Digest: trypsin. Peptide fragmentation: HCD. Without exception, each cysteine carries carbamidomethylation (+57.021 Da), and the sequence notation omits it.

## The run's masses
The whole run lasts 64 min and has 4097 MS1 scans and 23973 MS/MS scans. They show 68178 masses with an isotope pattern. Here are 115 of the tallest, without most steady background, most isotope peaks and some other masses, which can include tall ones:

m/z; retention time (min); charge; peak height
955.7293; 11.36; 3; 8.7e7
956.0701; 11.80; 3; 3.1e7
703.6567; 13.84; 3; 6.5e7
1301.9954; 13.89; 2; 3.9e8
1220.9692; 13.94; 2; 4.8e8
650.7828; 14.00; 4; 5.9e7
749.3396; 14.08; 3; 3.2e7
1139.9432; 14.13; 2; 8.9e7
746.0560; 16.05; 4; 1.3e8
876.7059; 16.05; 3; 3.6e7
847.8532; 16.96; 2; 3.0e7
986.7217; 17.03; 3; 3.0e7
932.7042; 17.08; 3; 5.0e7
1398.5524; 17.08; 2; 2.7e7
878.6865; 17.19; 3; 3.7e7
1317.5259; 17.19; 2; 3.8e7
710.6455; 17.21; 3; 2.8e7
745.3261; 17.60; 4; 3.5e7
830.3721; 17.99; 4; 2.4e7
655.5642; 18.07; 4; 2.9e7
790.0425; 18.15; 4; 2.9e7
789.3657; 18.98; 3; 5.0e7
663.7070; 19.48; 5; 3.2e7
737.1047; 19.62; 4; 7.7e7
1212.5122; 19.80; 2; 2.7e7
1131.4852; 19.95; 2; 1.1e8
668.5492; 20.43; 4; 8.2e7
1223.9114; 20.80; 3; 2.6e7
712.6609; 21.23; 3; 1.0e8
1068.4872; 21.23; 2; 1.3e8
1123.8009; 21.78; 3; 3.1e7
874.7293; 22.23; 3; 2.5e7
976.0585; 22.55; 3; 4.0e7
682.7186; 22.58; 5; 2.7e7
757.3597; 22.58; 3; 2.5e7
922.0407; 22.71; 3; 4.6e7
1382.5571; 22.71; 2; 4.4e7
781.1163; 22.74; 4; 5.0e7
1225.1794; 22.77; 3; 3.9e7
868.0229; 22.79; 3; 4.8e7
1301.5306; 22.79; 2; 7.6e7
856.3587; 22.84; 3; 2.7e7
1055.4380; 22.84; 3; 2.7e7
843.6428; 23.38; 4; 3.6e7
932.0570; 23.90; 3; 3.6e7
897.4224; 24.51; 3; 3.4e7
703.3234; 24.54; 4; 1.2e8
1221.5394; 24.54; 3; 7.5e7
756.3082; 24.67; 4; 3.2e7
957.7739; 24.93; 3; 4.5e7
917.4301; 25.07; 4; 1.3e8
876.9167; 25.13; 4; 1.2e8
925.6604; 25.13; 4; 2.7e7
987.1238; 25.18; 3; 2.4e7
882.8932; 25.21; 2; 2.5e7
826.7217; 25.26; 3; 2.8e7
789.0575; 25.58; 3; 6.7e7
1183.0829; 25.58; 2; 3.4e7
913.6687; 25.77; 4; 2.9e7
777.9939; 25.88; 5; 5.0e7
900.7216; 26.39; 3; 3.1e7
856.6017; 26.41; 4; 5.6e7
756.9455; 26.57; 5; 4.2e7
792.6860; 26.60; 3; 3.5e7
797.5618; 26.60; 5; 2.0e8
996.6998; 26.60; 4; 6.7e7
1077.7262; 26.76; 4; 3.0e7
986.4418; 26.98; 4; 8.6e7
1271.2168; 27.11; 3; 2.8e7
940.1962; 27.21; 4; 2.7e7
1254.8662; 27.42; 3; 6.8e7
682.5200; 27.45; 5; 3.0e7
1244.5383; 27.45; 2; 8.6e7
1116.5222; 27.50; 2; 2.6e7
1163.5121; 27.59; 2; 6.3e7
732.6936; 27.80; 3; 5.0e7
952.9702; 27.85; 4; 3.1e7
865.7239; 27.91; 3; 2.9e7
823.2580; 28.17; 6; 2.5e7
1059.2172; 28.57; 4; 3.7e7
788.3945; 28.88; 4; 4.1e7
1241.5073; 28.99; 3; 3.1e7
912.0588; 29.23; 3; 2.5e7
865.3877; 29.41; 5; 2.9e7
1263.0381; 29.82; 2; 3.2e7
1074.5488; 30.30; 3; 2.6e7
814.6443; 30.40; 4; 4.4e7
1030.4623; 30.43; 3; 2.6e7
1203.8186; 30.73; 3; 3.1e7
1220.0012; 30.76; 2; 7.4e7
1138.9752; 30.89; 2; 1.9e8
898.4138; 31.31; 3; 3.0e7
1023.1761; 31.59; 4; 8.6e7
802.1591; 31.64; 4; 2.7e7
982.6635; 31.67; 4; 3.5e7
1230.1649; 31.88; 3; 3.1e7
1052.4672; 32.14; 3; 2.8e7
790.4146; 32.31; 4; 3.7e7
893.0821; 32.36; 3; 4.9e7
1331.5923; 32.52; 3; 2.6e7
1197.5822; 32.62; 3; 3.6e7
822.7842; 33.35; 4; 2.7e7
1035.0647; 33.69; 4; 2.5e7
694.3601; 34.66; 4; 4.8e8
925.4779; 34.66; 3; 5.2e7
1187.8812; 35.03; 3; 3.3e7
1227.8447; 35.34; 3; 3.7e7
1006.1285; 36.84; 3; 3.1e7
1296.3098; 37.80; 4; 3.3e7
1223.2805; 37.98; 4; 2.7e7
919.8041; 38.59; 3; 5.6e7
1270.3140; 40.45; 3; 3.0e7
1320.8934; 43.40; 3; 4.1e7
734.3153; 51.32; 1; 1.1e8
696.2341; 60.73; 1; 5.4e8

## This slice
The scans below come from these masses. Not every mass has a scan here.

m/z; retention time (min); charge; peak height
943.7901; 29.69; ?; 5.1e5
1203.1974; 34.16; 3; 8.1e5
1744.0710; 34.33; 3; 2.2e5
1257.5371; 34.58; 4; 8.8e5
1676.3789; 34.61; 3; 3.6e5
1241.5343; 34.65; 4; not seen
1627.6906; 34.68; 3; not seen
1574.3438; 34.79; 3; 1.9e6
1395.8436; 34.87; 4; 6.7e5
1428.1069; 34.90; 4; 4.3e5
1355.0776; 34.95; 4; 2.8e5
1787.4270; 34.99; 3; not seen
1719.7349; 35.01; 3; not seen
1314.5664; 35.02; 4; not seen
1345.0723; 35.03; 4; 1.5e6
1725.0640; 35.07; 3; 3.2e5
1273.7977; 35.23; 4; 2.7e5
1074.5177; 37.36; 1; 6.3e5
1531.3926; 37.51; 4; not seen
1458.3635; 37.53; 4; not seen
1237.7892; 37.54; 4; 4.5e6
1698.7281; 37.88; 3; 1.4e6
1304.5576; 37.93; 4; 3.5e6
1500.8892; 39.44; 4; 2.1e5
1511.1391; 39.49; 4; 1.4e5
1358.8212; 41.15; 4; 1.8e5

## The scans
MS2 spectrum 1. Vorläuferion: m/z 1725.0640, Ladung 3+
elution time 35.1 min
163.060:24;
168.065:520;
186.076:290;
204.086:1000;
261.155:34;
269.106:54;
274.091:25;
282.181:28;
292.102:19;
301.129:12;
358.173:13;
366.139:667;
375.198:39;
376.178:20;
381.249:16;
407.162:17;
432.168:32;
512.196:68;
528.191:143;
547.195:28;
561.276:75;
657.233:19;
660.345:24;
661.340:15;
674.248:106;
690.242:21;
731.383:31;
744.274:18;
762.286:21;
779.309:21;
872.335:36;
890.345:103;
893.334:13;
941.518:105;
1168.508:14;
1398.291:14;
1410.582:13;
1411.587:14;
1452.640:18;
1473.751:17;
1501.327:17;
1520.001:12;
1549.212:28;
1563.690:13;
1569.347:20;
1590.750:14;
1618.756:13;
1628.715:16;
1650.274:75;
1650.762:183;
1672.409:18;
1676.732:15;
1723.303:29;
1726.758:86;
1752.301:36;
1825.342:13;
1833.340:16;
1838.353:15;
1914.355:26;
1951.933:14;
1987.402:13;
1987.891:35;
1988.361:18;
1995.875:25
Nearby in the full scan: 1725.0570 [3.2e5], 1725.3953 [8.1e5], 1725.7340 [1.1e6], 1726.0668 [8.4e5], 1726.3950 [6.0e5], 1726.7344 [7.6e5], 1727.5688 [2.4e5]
What each peak is: no assignments
Assignment: unknown

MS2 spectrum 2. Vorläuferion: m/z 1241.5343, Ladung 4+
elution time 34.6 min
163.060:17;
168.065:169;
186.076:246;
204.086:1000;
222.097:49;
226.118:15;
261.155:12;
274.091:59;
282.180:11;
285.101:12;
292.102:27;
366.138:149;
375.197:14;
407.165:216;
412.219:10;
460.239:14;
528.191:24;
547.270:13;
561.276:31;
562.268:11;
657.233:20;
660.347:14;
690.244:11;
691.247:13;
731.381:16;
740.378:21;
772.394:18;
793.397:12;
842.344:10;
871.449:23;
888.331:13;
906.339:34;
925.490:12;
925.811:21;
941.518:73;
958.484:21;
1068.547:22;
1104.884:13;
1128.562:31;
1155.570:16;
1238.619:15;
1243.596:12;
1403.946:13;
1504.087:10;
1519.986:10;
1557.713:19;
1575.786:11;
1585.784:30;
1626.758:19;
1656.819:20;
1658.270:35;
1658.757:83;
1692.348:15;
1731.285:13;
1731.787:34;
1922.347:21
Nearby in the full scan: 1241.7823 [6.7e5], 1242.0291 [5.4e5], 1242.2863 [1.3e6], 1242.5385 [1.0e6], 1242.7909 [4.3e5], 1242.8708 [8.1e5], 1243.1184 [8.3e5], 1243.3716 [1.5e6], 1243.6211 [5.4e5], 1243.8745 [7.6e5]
What each peak is: no assignments
Assignment: none found

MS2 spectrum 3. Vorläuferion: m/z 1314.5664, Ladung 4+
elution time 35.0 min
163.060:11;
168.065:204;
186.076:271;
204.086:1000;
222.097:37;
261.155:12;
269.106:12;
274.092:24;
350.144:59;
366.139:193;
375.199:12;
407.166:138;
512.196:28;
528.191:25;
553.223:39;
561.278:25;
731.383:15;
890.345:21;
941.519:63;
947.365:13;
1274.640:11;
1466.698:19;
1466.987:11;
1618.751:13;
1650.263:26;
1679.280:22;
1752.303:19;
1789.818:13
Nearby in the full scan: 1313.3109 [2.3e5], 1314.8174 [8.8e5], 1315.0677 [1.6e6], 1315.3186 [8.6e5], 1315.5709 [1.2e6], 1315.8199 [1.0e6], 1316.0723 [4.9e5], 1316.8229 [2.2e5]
What each peak is: no assignments
Assignment: no peptide assigned

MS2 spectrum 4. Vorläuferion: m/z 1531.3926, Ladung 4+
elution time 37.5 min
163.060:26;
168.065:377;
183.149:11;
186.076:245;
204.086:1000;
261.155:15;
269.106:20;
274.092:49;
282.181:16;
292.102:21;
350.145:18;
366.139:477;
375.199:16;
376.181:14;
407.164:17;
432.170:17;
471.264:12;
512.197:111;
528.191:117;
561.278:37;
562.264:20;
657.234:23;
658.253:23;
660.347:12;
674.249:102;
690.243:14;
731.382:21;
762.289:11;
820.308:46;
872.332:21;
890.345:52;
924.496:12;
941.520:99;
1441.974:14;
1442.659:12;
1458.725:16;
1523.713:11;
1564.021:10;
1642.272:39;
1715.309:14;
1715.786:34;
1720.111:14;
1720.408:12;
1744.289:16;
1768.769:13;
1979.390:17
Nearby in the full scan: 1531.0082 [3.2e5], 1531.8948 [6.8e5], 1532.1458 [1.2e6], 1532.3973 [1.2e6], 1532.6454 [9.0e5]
What each peak is: no assignments
Assignment: no confident match

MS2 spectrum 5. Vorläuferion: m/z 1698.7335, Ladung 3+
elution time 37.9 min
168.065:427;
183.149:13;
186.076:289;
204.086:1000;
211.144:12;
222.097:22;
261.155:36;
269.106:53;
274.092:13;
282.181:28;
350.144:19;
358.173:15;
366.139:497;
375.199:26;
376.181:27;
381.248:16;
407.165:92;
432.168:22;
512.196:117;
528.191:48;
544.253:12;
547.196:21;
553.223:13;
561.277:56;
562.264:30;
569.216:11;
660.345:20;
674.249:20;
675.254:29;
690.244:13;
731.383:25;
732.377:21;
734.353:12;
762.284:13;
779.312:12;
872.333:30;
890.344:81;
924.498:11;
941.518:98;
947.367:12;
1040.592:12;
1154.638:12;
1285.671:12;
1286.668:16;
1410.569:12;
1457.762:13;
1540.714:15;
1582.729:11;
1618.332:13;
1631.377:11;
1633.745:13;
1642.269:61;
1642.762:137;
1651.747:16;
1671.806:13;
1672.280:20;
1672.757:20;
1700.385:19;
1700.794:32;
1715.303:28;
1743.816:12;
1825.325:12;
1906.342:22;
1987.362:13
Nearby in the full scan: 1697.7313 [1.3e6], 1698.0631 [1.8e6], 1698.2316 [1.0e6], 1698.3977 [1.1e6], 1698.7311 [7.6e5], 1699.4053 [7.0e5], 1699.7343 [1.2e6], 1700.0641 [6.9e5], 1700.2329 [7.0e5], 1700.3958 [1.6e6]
What each peak is:
ion	m/z
HexNAc-2H2O oxonium	168.07
PI-CO internal	183.15
HexNAc-H2O oxonium	186.08
HexNAc oxonium	204.09
PI internal	211.14
y3+	261.16
b2+	269.11
PIA internal	282.18
y4-NH3+	358.17
HexHexNAc oxonium	366.14
y4+	375.20
VPIA internal	381.25
b3+	432.17
HexHexNAcFuc oxonium	512.20
Hex2HexNAc oxonium	528.19
y5-NH3+	544.25
b4+	547.20
y5+	561.28
y6+	660.35
b5+	675.25
y7+	731.38
PPYYNV internal	734.35
b6+	762.28
b7-H2O+	872.33
b7+	890.34
y9-NH3+	924.50
y9+	941.52
y10+	1040.59
y11+	1154.64
y12+	1285.67
y12+ M+1	1286.67
b11+	1410.57
y14+	1457.76
Y0++	1540.71
Y1++	1642.27
Y1++ M+1	1642.76
Y1+Fuc++	1715.30
Assignment: MHYDQSQPPYYN(HexNAc6Hex4Fuc1)VTAMNVPIAVWNGGK selected as M+1 (prob. 90%)

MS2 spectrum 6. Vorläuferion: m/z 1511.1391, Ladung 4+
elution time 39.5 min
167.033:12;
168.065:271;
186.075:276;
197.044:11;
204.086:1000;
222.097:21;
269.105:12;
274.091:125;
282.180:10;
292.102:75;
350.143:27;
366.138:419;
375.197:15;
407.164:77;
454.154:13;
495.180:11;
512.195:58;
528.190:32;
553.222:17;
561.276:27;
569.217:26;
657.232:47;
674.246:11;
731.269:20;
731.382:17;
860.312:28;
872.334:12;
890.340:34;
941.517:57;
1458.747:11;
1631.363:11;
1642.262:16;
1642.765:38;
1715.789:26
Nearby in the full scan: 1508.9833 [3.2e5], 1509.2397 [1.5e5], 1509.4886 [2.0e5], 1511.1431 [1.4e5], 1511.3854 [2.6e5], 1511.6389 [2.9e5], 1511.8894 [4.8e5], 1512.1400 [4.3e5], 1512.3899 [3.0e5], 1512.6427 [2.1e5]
What each peak is: no assignments
Assignment: no confident match

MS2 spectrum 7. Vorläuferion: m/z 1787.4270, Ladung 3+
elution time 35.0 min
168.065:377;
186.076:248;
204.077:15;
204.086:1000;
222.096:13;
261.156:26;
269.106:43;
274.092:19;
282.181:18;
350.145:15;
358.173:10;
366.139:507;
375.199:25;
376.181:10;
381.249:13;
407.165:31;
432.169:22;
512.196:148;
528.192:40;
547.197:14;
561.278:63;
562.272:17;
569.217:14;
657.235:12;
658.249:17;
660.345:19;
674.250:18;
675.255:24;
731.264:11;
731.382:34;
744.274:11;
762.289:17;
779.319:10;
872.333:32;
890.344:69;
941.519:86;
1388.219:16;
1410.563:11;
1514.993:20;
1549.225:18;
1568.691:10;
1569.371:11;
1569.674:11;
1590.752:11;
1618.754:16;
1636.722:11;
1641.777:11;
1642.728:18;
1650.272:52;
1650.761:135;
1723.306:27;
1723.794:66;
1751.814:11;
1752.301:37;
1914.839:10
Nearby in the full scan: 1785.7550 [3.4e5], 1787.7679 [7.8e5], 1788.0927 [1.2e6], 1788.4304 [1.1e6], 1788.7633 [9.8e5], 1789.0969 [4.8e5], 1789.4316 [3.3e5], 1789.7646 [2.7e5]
What each peak is: no assignments
Assignment: no reliable match

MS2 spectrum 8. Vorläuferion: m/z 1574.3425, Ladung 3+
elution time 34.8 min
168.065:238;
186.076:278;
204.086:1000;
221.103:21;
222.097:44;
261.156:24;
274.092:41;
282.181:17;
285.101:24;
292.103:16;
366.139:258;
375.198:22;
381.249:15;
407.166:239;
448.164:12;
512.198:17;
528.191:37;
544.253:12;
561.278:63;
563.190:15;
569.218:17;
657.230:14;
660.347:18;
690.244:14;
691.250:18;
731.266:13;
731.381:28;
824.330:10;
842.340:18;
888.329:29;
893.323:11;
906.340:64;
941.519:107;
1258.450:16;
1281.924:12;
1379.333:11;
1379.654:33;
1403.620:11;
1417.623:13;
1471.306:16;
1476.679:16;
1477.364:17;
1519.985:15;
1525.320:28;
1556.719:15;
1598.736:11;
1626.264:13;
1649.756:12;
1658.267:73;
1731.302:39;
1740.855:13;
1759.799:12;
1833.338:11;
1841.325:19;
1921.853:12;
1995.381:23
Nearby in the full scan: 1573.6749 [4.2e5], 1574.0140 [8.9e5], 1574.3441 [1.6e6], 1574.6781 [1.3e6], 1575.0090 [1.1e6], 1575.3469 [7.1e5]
What each peak is: no assignments
Assignment: no peptide assigned

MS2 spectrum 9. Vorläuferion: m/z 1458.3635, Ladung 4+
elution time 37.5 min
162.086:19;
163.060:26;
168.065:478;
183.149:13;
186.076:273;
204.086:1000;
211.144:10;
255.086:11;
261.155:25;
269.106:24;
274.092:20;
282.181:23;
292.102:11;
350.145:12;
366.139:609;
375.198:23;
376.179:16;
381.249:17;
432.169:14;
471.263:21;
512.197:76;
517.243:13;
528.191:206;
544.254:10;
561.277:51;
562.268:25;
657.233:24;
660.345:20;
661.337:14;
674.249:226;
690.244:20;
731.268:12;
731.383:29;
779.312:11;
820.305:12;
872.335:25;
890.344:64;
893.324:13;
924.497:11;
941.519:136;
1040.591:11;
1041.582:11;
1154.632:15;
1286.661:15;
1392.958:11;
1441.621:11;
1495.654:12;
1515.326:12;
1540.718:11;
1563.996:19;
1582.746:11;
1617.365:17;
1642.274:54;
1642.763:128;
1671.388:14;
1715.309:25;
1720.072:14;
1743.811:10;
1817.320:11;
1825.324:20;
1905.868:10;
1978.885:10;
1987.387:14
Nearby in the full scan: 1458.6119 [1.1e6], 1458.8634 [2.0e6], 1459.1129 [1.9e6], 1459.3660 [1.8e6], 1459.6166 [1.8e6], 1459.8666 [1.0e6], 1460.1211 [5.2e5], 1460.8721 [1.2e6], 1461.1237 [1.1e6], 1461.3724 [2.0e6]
What each peak is:
ion	m/z
HexNAc-2H2O oxonium	168.07
PI-CO internal	183.15
HexNAc-H2O oxonium	186.08
HexNAc oxonium	204.09
PI internal	211.14
y3+	261.16
b2+	269.11
NeuAc-H2O oxonium	274.09
PIA internal	282.18
NeuAc oxonium	292.10
HexHexNAc oxonium	366.14
y4+	375.20
VPIA internal	381.25
b3+	432.17
y9++	471.26
HexHexNAcFuc oxonium	512.20
Hex2HexNAc oxonium	528.19
y5-NH3+	544.25
y5+	561.28
HexHexNAcNeuAc oxonium	657.23
y6+	660.35
y7+	731.38
b7-H2O+	872.34
b7+	890.34
y9-NH3+	924.50
y9+	941.52
y10+	1040.59
y11+	1154.63
Y0++	1540.72
Y1++	1642.27
Y1++ M+1	1642.76
Y2++	1743.81
Y4++	1905.87
Assignment: MHYDQSQPPYYN(HexNAc5Hex8Fuc1NeuAc1)VTAMNVPIAVWNGGK selected as M+1 (prob. 90%)

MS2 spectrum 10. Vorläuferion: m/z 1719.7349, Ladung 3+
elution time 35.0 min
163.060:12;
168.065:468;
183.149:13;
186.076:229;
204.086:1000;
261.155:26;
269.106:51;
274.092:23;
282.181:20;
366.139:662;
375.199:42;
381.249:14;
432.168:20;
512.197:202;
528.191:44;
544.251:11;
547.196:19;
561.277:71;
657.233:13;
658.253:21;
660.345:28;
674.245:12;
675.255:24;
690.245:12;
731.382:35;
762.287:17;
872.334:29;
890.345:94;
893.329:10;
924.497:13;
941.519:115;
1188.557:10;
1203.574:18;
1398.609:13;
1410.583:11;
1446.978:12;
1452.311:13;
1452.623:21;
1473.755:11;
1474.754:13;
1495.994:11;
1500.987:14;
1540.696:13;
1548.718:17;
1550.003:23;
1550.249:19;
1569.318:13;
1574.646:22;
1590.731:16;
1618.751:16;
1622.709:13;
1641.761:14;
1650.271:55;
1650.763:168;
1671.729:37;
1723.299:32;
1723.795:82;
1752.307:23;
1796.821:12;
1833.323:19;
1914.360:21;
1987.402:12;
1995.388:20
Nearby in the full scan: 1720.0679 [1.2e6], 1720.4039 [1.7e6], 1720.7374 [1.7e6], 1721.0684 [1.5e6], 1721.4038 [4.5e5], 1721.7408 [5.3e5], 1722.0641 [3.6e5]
What each peak is:
ion	m/z
HexNAc-2H2O oxonium	168.07
HexNAc-H2O oxonium	186.08
HexNAc oxonium	204.09
y3+	261.16
b2+	269.11
PIA internal	282.18
HexHexNAc oxonium	366.14
y4+	375.20
VPIA internal	381.25
b3+	432.17
HexHexNAcFuc oxonium	512.20
Hex2HexNAc oxonium	528.19
y5-NH3+	544.25
b4+	547.20
y5+	561.28
y6+	660.35
b5+	675.26
y7+	731.38
b6+	762.29
b7-H2O+	872.33
b7+	890.35
y9-NH3+	924.50
y9+	941.52
b11+	1410.58
y14+	1473.76
y14+ M+1	1474.75
Y0++	1548.72
Y1++	1650.27
Y1++ M+1	1650.76
Y1+Fuc++	1723.30
Y1+Fuc++ M+1	1723.80
Assignment: MHYDQSQPPYYNVTAM(ox)NVPIAVWNGGK with an N-glycan of about 2061 Da, composition not settled (prob. 90%)

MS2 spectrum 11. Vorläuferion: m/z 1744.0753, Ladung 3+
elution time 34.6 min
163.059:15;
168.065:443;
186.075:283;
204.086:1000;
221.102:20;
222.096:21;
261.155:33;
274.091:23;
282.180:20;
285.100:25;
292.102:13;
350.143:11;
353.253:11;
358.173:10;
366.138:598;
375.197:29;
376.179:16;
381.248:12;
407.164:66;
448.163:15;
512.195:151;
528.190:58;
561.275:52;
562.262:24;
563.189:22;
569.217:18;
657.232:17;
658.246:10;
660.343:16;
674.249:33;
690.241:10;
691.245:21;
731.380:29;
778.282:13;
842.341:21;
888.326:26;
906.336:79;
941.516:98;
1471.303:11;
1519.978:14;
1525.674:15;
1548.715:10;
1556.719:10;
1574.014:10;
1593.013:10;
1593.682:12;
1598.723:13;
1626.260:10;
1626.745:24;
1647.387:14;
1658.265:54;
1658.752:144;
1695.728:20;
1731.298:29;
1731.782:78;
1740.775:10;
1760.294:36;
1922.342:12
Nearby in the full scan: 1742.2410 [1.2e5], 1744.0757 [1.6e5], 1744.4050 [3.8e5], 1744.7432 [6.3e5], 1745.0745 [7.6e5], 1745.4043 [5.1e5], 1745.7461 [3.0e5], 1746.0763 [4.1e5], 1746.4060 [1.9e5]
What each peak is: no assignments
Assignment: none found

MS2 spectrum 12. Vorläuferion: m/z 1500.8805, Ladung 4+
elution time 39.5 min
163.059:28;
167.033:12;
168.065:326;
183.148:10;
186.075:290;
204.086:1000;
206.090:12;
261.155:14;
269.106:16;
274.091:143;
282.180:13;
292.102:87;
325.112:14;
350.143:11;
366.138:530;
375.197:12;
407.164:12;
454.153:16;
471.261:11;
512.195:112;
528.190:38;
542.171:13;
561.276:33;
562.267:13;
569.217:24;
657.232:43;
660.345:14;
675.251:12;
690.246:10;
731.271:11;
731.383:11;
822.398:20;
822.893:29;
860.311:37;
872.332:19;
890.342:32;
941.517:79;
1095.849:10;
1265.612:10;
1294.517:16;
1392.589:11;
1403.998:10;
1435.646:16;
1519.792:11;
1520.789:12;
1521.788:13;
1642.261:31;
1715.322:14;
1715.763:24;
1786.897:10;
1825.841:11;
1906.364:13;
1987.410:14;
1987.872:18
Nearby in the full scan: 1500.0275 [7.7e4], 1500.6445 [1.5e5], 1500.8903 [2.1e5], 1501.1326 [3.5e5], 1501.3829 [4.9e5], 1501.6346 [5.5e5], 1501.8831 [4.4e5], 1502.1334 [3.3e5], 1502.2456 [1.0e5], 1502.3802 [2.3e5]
What each peak is: no assignments
Assignment: not identified

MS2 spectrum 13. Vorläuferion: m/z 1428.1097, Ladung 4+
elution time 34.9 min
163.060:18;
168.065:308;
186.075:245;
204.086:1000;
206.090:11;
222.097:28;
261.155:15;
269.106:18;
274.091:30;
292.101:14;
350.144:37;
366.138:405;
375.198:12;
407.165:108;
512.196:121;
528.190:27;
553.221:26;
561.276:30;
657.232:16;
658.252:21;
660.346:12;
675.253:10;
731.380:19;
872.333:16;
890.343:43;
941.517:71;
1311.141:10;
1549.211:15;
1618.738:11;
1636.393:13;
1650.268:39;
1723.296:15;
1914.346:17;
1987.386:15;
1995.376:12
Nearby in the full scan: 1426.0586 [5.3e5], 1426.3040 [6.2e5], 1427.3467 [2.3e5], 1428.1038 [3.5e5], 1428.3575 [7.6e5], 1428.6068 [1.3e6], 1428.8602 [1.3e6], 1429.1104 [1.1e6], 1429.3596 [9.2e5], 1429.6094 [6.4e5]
What each peak is:
ion	m/z
HexNAc-2H2O oxonium	168.07
HexNAc-H2O oxonium	186.08
HexNAc oxonium	204.09
y3+	261.16
b2+	269.11
NeuAc-H2O oxonium	274.09
NeuAc oxonium	292.10
HexHexNAc oxonium	366.14
y4+	375.20
HexHexNAcFuc oxonium	512.20
Hex2HexNAc oxonium	528.19
y5+	561.28
HexHexNAcNeuAc oxonium	657.23
y6+	660.35
b5+	675.25
y7+	731.38
b7-H2O+	872.33
b7+	890.34
y9+	941.52
Y1++	1650.27
Y1+Fuc++	1723.30
Assignment: MHYDQSQPPYYNVTAM(ox)NVPIAVWNGGK, glycosylated (about 2612 Da of glycan, composition uncertain), taking the precursor as the M+1 isotope peak (prob. 90%)

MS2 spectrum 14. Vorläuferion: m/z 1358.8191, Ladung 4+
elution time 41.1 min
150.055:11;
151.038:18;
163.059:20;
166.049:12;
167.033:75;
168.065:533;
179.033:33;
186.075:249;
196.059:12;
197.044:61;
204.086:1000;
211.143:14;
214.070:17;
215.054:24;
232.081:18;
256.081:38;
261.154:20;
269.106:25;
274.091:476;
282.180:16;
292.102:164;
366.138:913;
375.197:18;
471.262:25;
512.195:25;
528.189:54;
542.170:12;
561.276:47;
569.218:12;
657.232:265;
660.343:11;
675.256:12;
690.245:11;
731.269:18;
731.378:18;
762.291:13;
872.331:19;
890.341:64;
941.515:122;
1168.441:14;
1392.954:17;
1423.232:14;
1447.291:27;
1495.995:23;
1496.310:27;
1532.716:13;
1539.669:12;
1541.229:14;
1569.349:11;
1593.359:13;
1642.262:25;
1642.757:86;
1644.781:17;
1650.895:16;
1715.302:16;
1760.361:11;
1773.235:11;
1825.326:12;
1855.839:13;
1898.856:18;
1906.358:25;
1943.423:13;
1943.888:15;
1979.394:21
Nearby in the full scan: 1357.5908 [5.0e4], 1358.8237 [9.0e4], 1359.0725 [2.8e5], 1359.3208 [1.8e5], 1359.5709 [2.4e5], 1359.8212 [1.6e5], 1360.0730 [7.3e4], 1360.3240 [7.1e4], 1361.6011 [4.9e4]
What each peak is: no assignments
Assignment: no reliable match

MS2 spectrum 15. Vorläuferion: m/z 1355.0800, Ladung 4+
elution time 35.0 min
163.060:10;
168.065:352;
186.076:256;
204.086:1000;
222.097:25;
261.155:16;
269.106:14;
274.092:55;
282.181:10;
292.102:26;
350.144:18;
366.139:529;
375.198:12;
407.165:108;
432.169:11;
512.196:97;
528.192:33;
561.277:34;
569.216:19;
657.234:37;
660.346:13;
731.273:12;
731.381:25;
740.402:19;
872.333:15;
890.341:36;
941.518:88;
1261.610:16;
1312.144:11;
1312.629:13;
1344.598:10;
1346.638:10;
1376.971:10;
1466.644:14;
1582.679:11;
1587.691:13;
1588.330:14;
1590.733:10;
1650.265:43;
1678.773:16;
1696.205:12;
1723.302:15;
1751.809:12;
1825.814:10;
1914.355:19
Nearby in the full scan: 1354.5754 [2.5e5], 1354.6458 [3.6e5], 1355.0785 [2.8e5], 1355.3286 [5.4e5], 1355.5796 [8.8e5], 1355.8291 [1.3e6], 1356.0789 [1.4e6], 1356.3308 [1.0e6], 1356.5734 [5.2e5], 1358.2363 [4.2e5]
What each peak is:
ion	m/z
HexNAc-2H2O oxonium	168.07
HexNAc-H2O oxonium	186.08
HexNAc oxonium	204.09
y3+	261.16
b2+	269.11
PIA internal	282.18
HexHexNAc oxonium	366.14
y4+	375.20
b3+	432.17
HexHexNAcFuc oxonium	512.20
Hex2HexNAc oxonium	528.19
y5+	561.28
y6+	660.35
y7+	731.38
b7-H2O+	872.33
b7+	890.34
y9+	941.52
Y1++	1650.27
Y2++	1751.81
Assignment: MHYDQSQPPYYNVTAM(ox)NVPIAVWNGGK plus an N-glycan near 2321 Da; its composition is open (prob. 90%)

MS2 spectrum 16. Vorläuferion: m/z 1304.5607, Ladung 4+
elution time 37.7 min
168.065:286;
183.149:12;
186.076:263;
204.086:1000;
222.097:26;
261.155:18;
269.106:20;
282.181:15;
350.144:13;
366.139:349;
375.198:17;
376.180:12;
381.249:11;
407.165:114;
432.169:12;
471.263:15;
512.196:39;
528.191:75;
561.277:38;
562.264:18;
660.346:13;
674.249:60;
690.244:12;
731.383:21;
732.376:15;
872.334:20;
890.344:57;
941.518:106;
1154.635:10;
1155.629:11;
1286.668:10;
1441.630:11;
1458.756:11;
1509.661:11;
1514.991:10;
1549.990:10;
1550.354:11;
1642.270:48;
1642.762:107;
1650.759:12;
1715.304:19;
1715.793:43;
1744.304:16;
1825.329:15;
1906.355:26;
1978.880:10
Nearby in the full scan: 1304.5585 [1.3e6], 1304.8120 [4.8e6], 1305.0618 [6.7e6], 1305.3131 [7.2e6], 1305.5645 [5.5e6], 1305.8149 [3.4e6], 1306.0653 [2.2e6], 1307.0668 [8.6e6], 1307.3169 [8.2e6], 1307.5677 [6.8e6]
What each peak is:
ion	m/z
HexNAc-2H2O oxonium	168.07
HexNAc-H2O oxonium	186.08
HexNAc oxonium	204.09
y3+	261.16
b2+	269.11
PIA internal	282.18
HexHexNAc oxonium	366.14
y4+	375.20
VPIA internal	381.25
b3+	432.17
y9++	471.26
HexHexNAcFuc oxonium	512.20
Hex2HexNAc oxonium	528.19
y5+	561.28
y6+	660.35
y7+	731.38
b7-H2O+	872.33
b7+	890.34
y9+	941.52
y11+	1154.64
y11+ M+1	1155.63
Y1++	1642.27
Y1++ M+1	1642.76
Y1+Fuc++	1715.30
Y1+Fuc++ M+1	1715.79
Assignment: MHYDQSQPPYYN(HexNAc5Hex6Fuc1)VTAMNVPIAVWNGGK selected as M+1 (prob. 90%)

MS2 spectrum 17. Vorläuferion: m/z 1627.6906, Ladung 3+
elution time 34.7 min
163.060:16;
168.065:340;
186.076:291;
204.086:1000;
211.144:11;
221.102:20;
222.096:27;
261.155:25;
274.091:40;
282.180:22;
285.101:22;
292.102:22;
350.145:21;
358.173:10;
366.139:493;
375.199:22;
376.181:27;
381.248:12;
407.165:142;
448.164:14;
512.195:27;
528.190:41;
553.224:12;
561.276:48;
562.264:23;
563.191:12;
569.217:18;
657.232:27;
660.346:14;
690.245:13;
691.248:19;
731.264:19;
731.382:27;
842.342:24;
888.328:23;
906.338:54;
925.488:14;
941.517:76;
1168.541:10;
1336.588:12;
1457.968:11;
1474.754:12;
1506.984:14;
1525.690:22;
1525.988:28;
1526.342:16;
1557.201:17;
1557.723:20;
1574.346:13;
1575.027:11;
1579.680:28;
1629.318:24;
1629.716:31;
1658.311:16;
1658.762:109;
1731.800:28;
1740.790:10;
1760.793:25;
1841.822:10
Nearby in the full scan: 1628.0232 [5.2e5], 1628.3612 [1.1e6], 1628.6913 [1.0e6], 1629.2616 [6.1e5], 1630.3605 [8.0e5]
What each peak is: no assignments
Assignment: no reliable match

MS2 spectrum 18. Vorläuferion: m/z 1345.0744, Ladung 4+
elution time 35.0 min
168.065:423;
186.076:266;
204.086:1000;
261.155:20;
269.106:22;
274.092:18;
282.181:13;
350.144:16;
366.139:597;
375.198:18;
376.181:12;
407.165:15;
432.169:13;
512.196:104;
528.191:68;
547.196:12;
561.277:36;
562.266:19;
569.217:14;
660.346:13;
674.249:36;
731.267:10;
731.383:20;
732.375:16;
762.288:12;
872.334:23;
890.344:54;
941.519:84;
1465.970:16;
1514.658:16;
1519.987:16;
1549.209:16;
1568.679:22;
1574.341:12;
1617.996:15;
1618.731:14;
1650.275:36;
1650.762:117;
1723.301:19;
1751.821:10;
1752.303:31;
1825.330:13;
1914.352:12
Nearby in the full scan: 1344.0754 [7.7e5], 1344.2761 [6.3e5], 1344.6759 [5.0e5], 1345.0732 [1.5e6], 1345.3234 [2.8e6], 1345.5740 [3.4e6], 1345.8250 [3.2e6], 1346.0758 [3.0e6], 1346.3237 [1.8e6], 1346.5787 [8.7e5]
What each peak is: no assignments
Assignment: unidentified

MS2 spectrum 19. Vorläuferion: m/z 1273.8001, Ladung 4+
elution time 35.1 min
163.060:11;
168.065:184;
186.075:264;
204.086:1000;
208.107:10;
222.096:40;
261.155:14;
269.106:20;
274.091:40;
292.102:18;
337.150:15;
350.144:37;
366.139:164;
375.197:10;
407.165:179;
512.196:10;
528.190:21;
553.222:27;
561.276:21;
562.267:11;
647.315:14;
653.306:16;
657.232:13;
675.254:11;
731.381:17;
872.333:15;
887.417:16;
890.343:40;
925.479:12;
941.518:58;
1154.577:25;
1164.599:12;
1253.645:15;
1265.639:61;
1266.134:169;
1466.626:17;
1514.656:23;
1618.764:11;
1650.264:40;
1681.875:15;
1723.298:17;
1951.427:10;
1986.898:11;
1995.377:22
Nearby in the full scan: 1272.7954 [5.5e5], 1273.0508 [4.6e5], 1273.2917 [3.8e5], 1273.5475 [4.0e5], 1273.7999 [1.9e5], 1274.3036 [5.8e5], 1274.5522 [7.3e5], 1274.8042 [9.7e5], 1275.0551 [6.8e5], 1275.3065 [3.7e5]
What each peak is: no assignments
Assignment: unidentified

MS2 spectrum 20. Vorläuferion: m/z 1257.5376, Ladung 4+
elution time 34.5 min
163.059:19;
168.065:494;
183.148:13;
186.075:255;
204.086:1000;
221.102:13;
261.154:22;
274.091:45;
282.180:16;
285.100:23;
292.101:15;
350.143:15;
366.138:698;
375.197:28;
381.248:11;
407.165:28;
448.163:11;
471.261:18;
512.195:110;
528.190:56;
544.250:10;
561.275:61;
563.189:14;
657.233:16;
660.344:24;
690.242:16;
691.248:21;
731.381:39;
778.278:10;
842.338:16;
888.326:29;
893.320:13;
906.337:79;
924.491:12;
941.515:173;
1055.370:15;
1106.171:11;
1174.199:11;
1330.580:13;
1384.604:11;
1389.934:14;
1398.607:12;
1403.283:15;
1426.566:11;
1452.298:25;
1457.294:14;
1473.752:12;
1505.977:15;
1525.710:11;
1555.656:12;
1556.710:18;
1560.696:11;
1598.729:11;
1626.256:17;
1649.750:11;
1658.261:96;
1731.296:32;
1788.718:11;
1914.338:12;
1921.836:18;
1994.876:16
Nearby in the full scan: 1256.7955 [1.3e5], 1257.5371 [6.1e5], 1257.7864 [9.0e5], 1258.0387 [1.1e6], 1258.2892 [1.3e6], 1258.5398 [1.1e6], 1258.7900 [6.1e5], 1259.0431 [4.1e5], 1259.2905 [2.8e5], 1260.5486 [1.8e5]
What each peak is: no assignments
Assignment: no confident match

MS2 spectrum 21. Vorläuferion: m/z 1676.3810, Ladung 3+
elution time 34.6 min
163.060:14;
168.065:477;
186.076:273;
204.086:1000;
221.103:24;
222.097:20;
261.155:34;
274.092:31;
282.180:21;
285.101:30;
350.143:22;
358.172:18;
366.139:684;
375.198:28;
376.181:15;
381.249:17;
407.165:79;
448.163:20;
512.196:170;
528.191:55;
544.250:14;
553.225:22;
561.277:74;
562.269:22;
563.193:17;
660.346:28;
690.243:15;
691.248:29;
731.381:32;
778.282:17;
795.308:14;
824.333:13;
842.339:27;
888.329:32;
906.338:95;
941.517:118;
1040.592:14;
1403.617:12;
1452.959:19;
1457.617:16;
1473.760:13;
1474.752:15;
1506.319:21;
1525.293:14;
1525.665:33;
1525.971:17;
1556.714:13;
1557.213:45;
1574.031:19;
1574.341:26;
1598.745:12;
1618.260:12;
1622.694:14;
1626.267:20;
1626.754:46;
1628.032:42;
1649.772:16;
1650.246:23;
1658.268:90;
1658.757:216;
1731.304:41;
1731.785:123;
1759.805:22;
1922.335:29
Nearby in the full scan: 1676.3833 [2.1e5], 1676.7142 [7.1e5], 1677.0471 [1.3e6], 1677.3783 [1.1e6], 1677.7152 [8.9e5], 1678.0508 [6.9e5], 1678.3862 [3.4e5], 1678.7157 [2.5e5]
What each peak is: no assignments
Assignment: no reliable match

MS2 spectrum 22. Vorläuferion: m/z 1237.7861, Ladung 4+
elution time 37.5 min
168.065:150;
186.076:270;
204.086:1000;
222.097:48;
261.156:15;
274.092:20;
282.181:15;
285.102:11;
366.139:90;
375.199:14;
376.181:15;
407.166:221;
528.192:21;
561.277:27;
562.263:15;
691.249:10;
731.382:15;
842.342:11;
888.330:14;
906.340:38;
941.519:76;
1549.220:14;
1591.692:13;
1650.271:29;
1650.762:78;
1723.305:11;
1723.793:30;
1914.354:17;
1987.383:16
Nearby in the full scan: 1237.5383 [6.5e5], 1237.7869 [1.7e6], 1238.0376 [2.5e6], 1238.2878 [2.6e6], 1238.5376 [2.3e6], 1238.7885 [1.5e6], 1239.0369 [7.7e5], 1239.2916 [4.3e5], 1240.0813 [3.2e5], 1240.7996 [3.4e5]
What each peak is: no assignments
Assignment: not identified

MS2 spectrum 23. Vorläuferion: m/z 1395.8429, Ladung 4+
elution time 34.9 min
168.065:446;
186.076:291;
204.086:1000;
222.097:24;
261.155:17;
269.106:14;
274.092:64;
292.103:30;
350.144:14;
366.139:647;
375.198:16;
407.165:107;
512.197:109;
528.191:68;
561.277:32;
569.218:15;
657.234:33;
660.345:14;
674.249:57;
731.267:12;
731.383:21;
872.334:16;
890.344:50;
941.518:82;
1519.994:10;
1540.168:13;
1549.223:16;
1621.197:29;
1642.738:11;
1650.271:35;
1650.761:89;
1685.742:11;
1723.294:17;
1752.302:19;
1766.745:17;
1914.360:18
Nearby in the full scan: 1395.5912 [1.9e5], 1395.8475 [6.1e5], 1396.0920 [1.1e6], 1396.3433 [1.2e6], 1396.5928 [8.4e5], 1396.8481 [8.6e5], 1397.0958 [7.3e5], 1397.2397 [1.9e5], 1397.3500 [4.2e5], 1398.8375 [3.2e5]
What each peak is:
ion	m/z
HexNAc-2H2O oxonium	168.07
HexNAc-H2O oxonium	186.08
HexNAc oxonium	204.09
y3+	261.16
b2+	269.11
HexHexNAc oxonium	366.14
y4+	375.20
HexHexNAcFuc oxonium	512.20
Hex2HexNAc oxonium	528.19
y5+	561.28
y6+	660.35
y7+	731.38
b7-H2O+	872.33
b7+	890.34
y9+	941.52
Y1++	1650.27
Y1++ M+1	1650.76
Y1+Fuc++	1723.29
Assignment: MHYDQSQPPYYNVTAM(ox)NVPIAVWNGGK plus an N-glycan near 2483 Da; its composition is open, taking the precursor as the M+1 isotope peak (prob. 90%)

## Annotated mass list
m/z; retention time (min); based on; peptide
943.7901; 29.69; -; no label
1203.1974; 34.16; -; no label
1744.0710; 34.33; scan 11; no label
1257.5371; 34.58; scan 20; no label
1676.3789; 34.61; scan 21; no label
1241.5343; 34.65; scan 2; no label
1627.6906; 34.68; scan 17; no label
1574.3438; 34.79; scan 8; no label
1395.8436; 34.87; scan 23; MHYDQSQPPYYNVTAM(ox)NVPIAVWNGGK plus an N-glycan near 2483 Da; its composition is open, taking the precursor as the M+1 isotope peak
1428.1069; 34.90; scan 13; MHYDQSQPPYYNVTAM(ox)NVPIAVWNGGK carrying about 2612 Da of N-glycan of unsettled composition, taking the precursor as the M+1 isotope peak
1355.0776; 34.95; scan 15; MHYDQSQPPYYNVTAM(ox)NVPIAVWNGGK plus an N-glycan near 2321 Da; its composition is open
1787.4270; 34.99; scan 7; no label
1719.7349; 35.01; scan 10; MHYDQSQPPYYNVTAM(ox)NVPIAVWNGGK plus an N-glycan near 2061 Da; its composition is open
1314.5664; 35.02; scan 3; no label
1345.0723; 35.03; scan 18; no label
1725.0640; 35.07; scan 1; no label
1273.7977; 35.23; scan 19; no label
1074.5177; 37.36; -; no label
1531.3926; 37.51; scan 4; no label
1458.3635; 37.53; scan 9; MHYDQSQPPYYN(HexNAc5Hex8Fuc1NeuAc1)VTAMNVPIAVWNGGK selected as M+1
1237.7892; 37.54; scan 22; no label
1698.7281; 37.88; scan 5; MHYDQSQPPYYN(HexNAc6Hex4Fuc1)VTAMNVPIAVWNGGK selected as M+1
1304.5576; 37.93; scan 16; MHYDQSQPPYYN(HexNAc5Hex6Fuc1)VTAMNVPIAVWNGGK selected as M+1
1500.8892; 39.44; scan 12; no label
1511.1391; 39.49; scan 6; no label
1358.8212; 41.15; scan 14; no label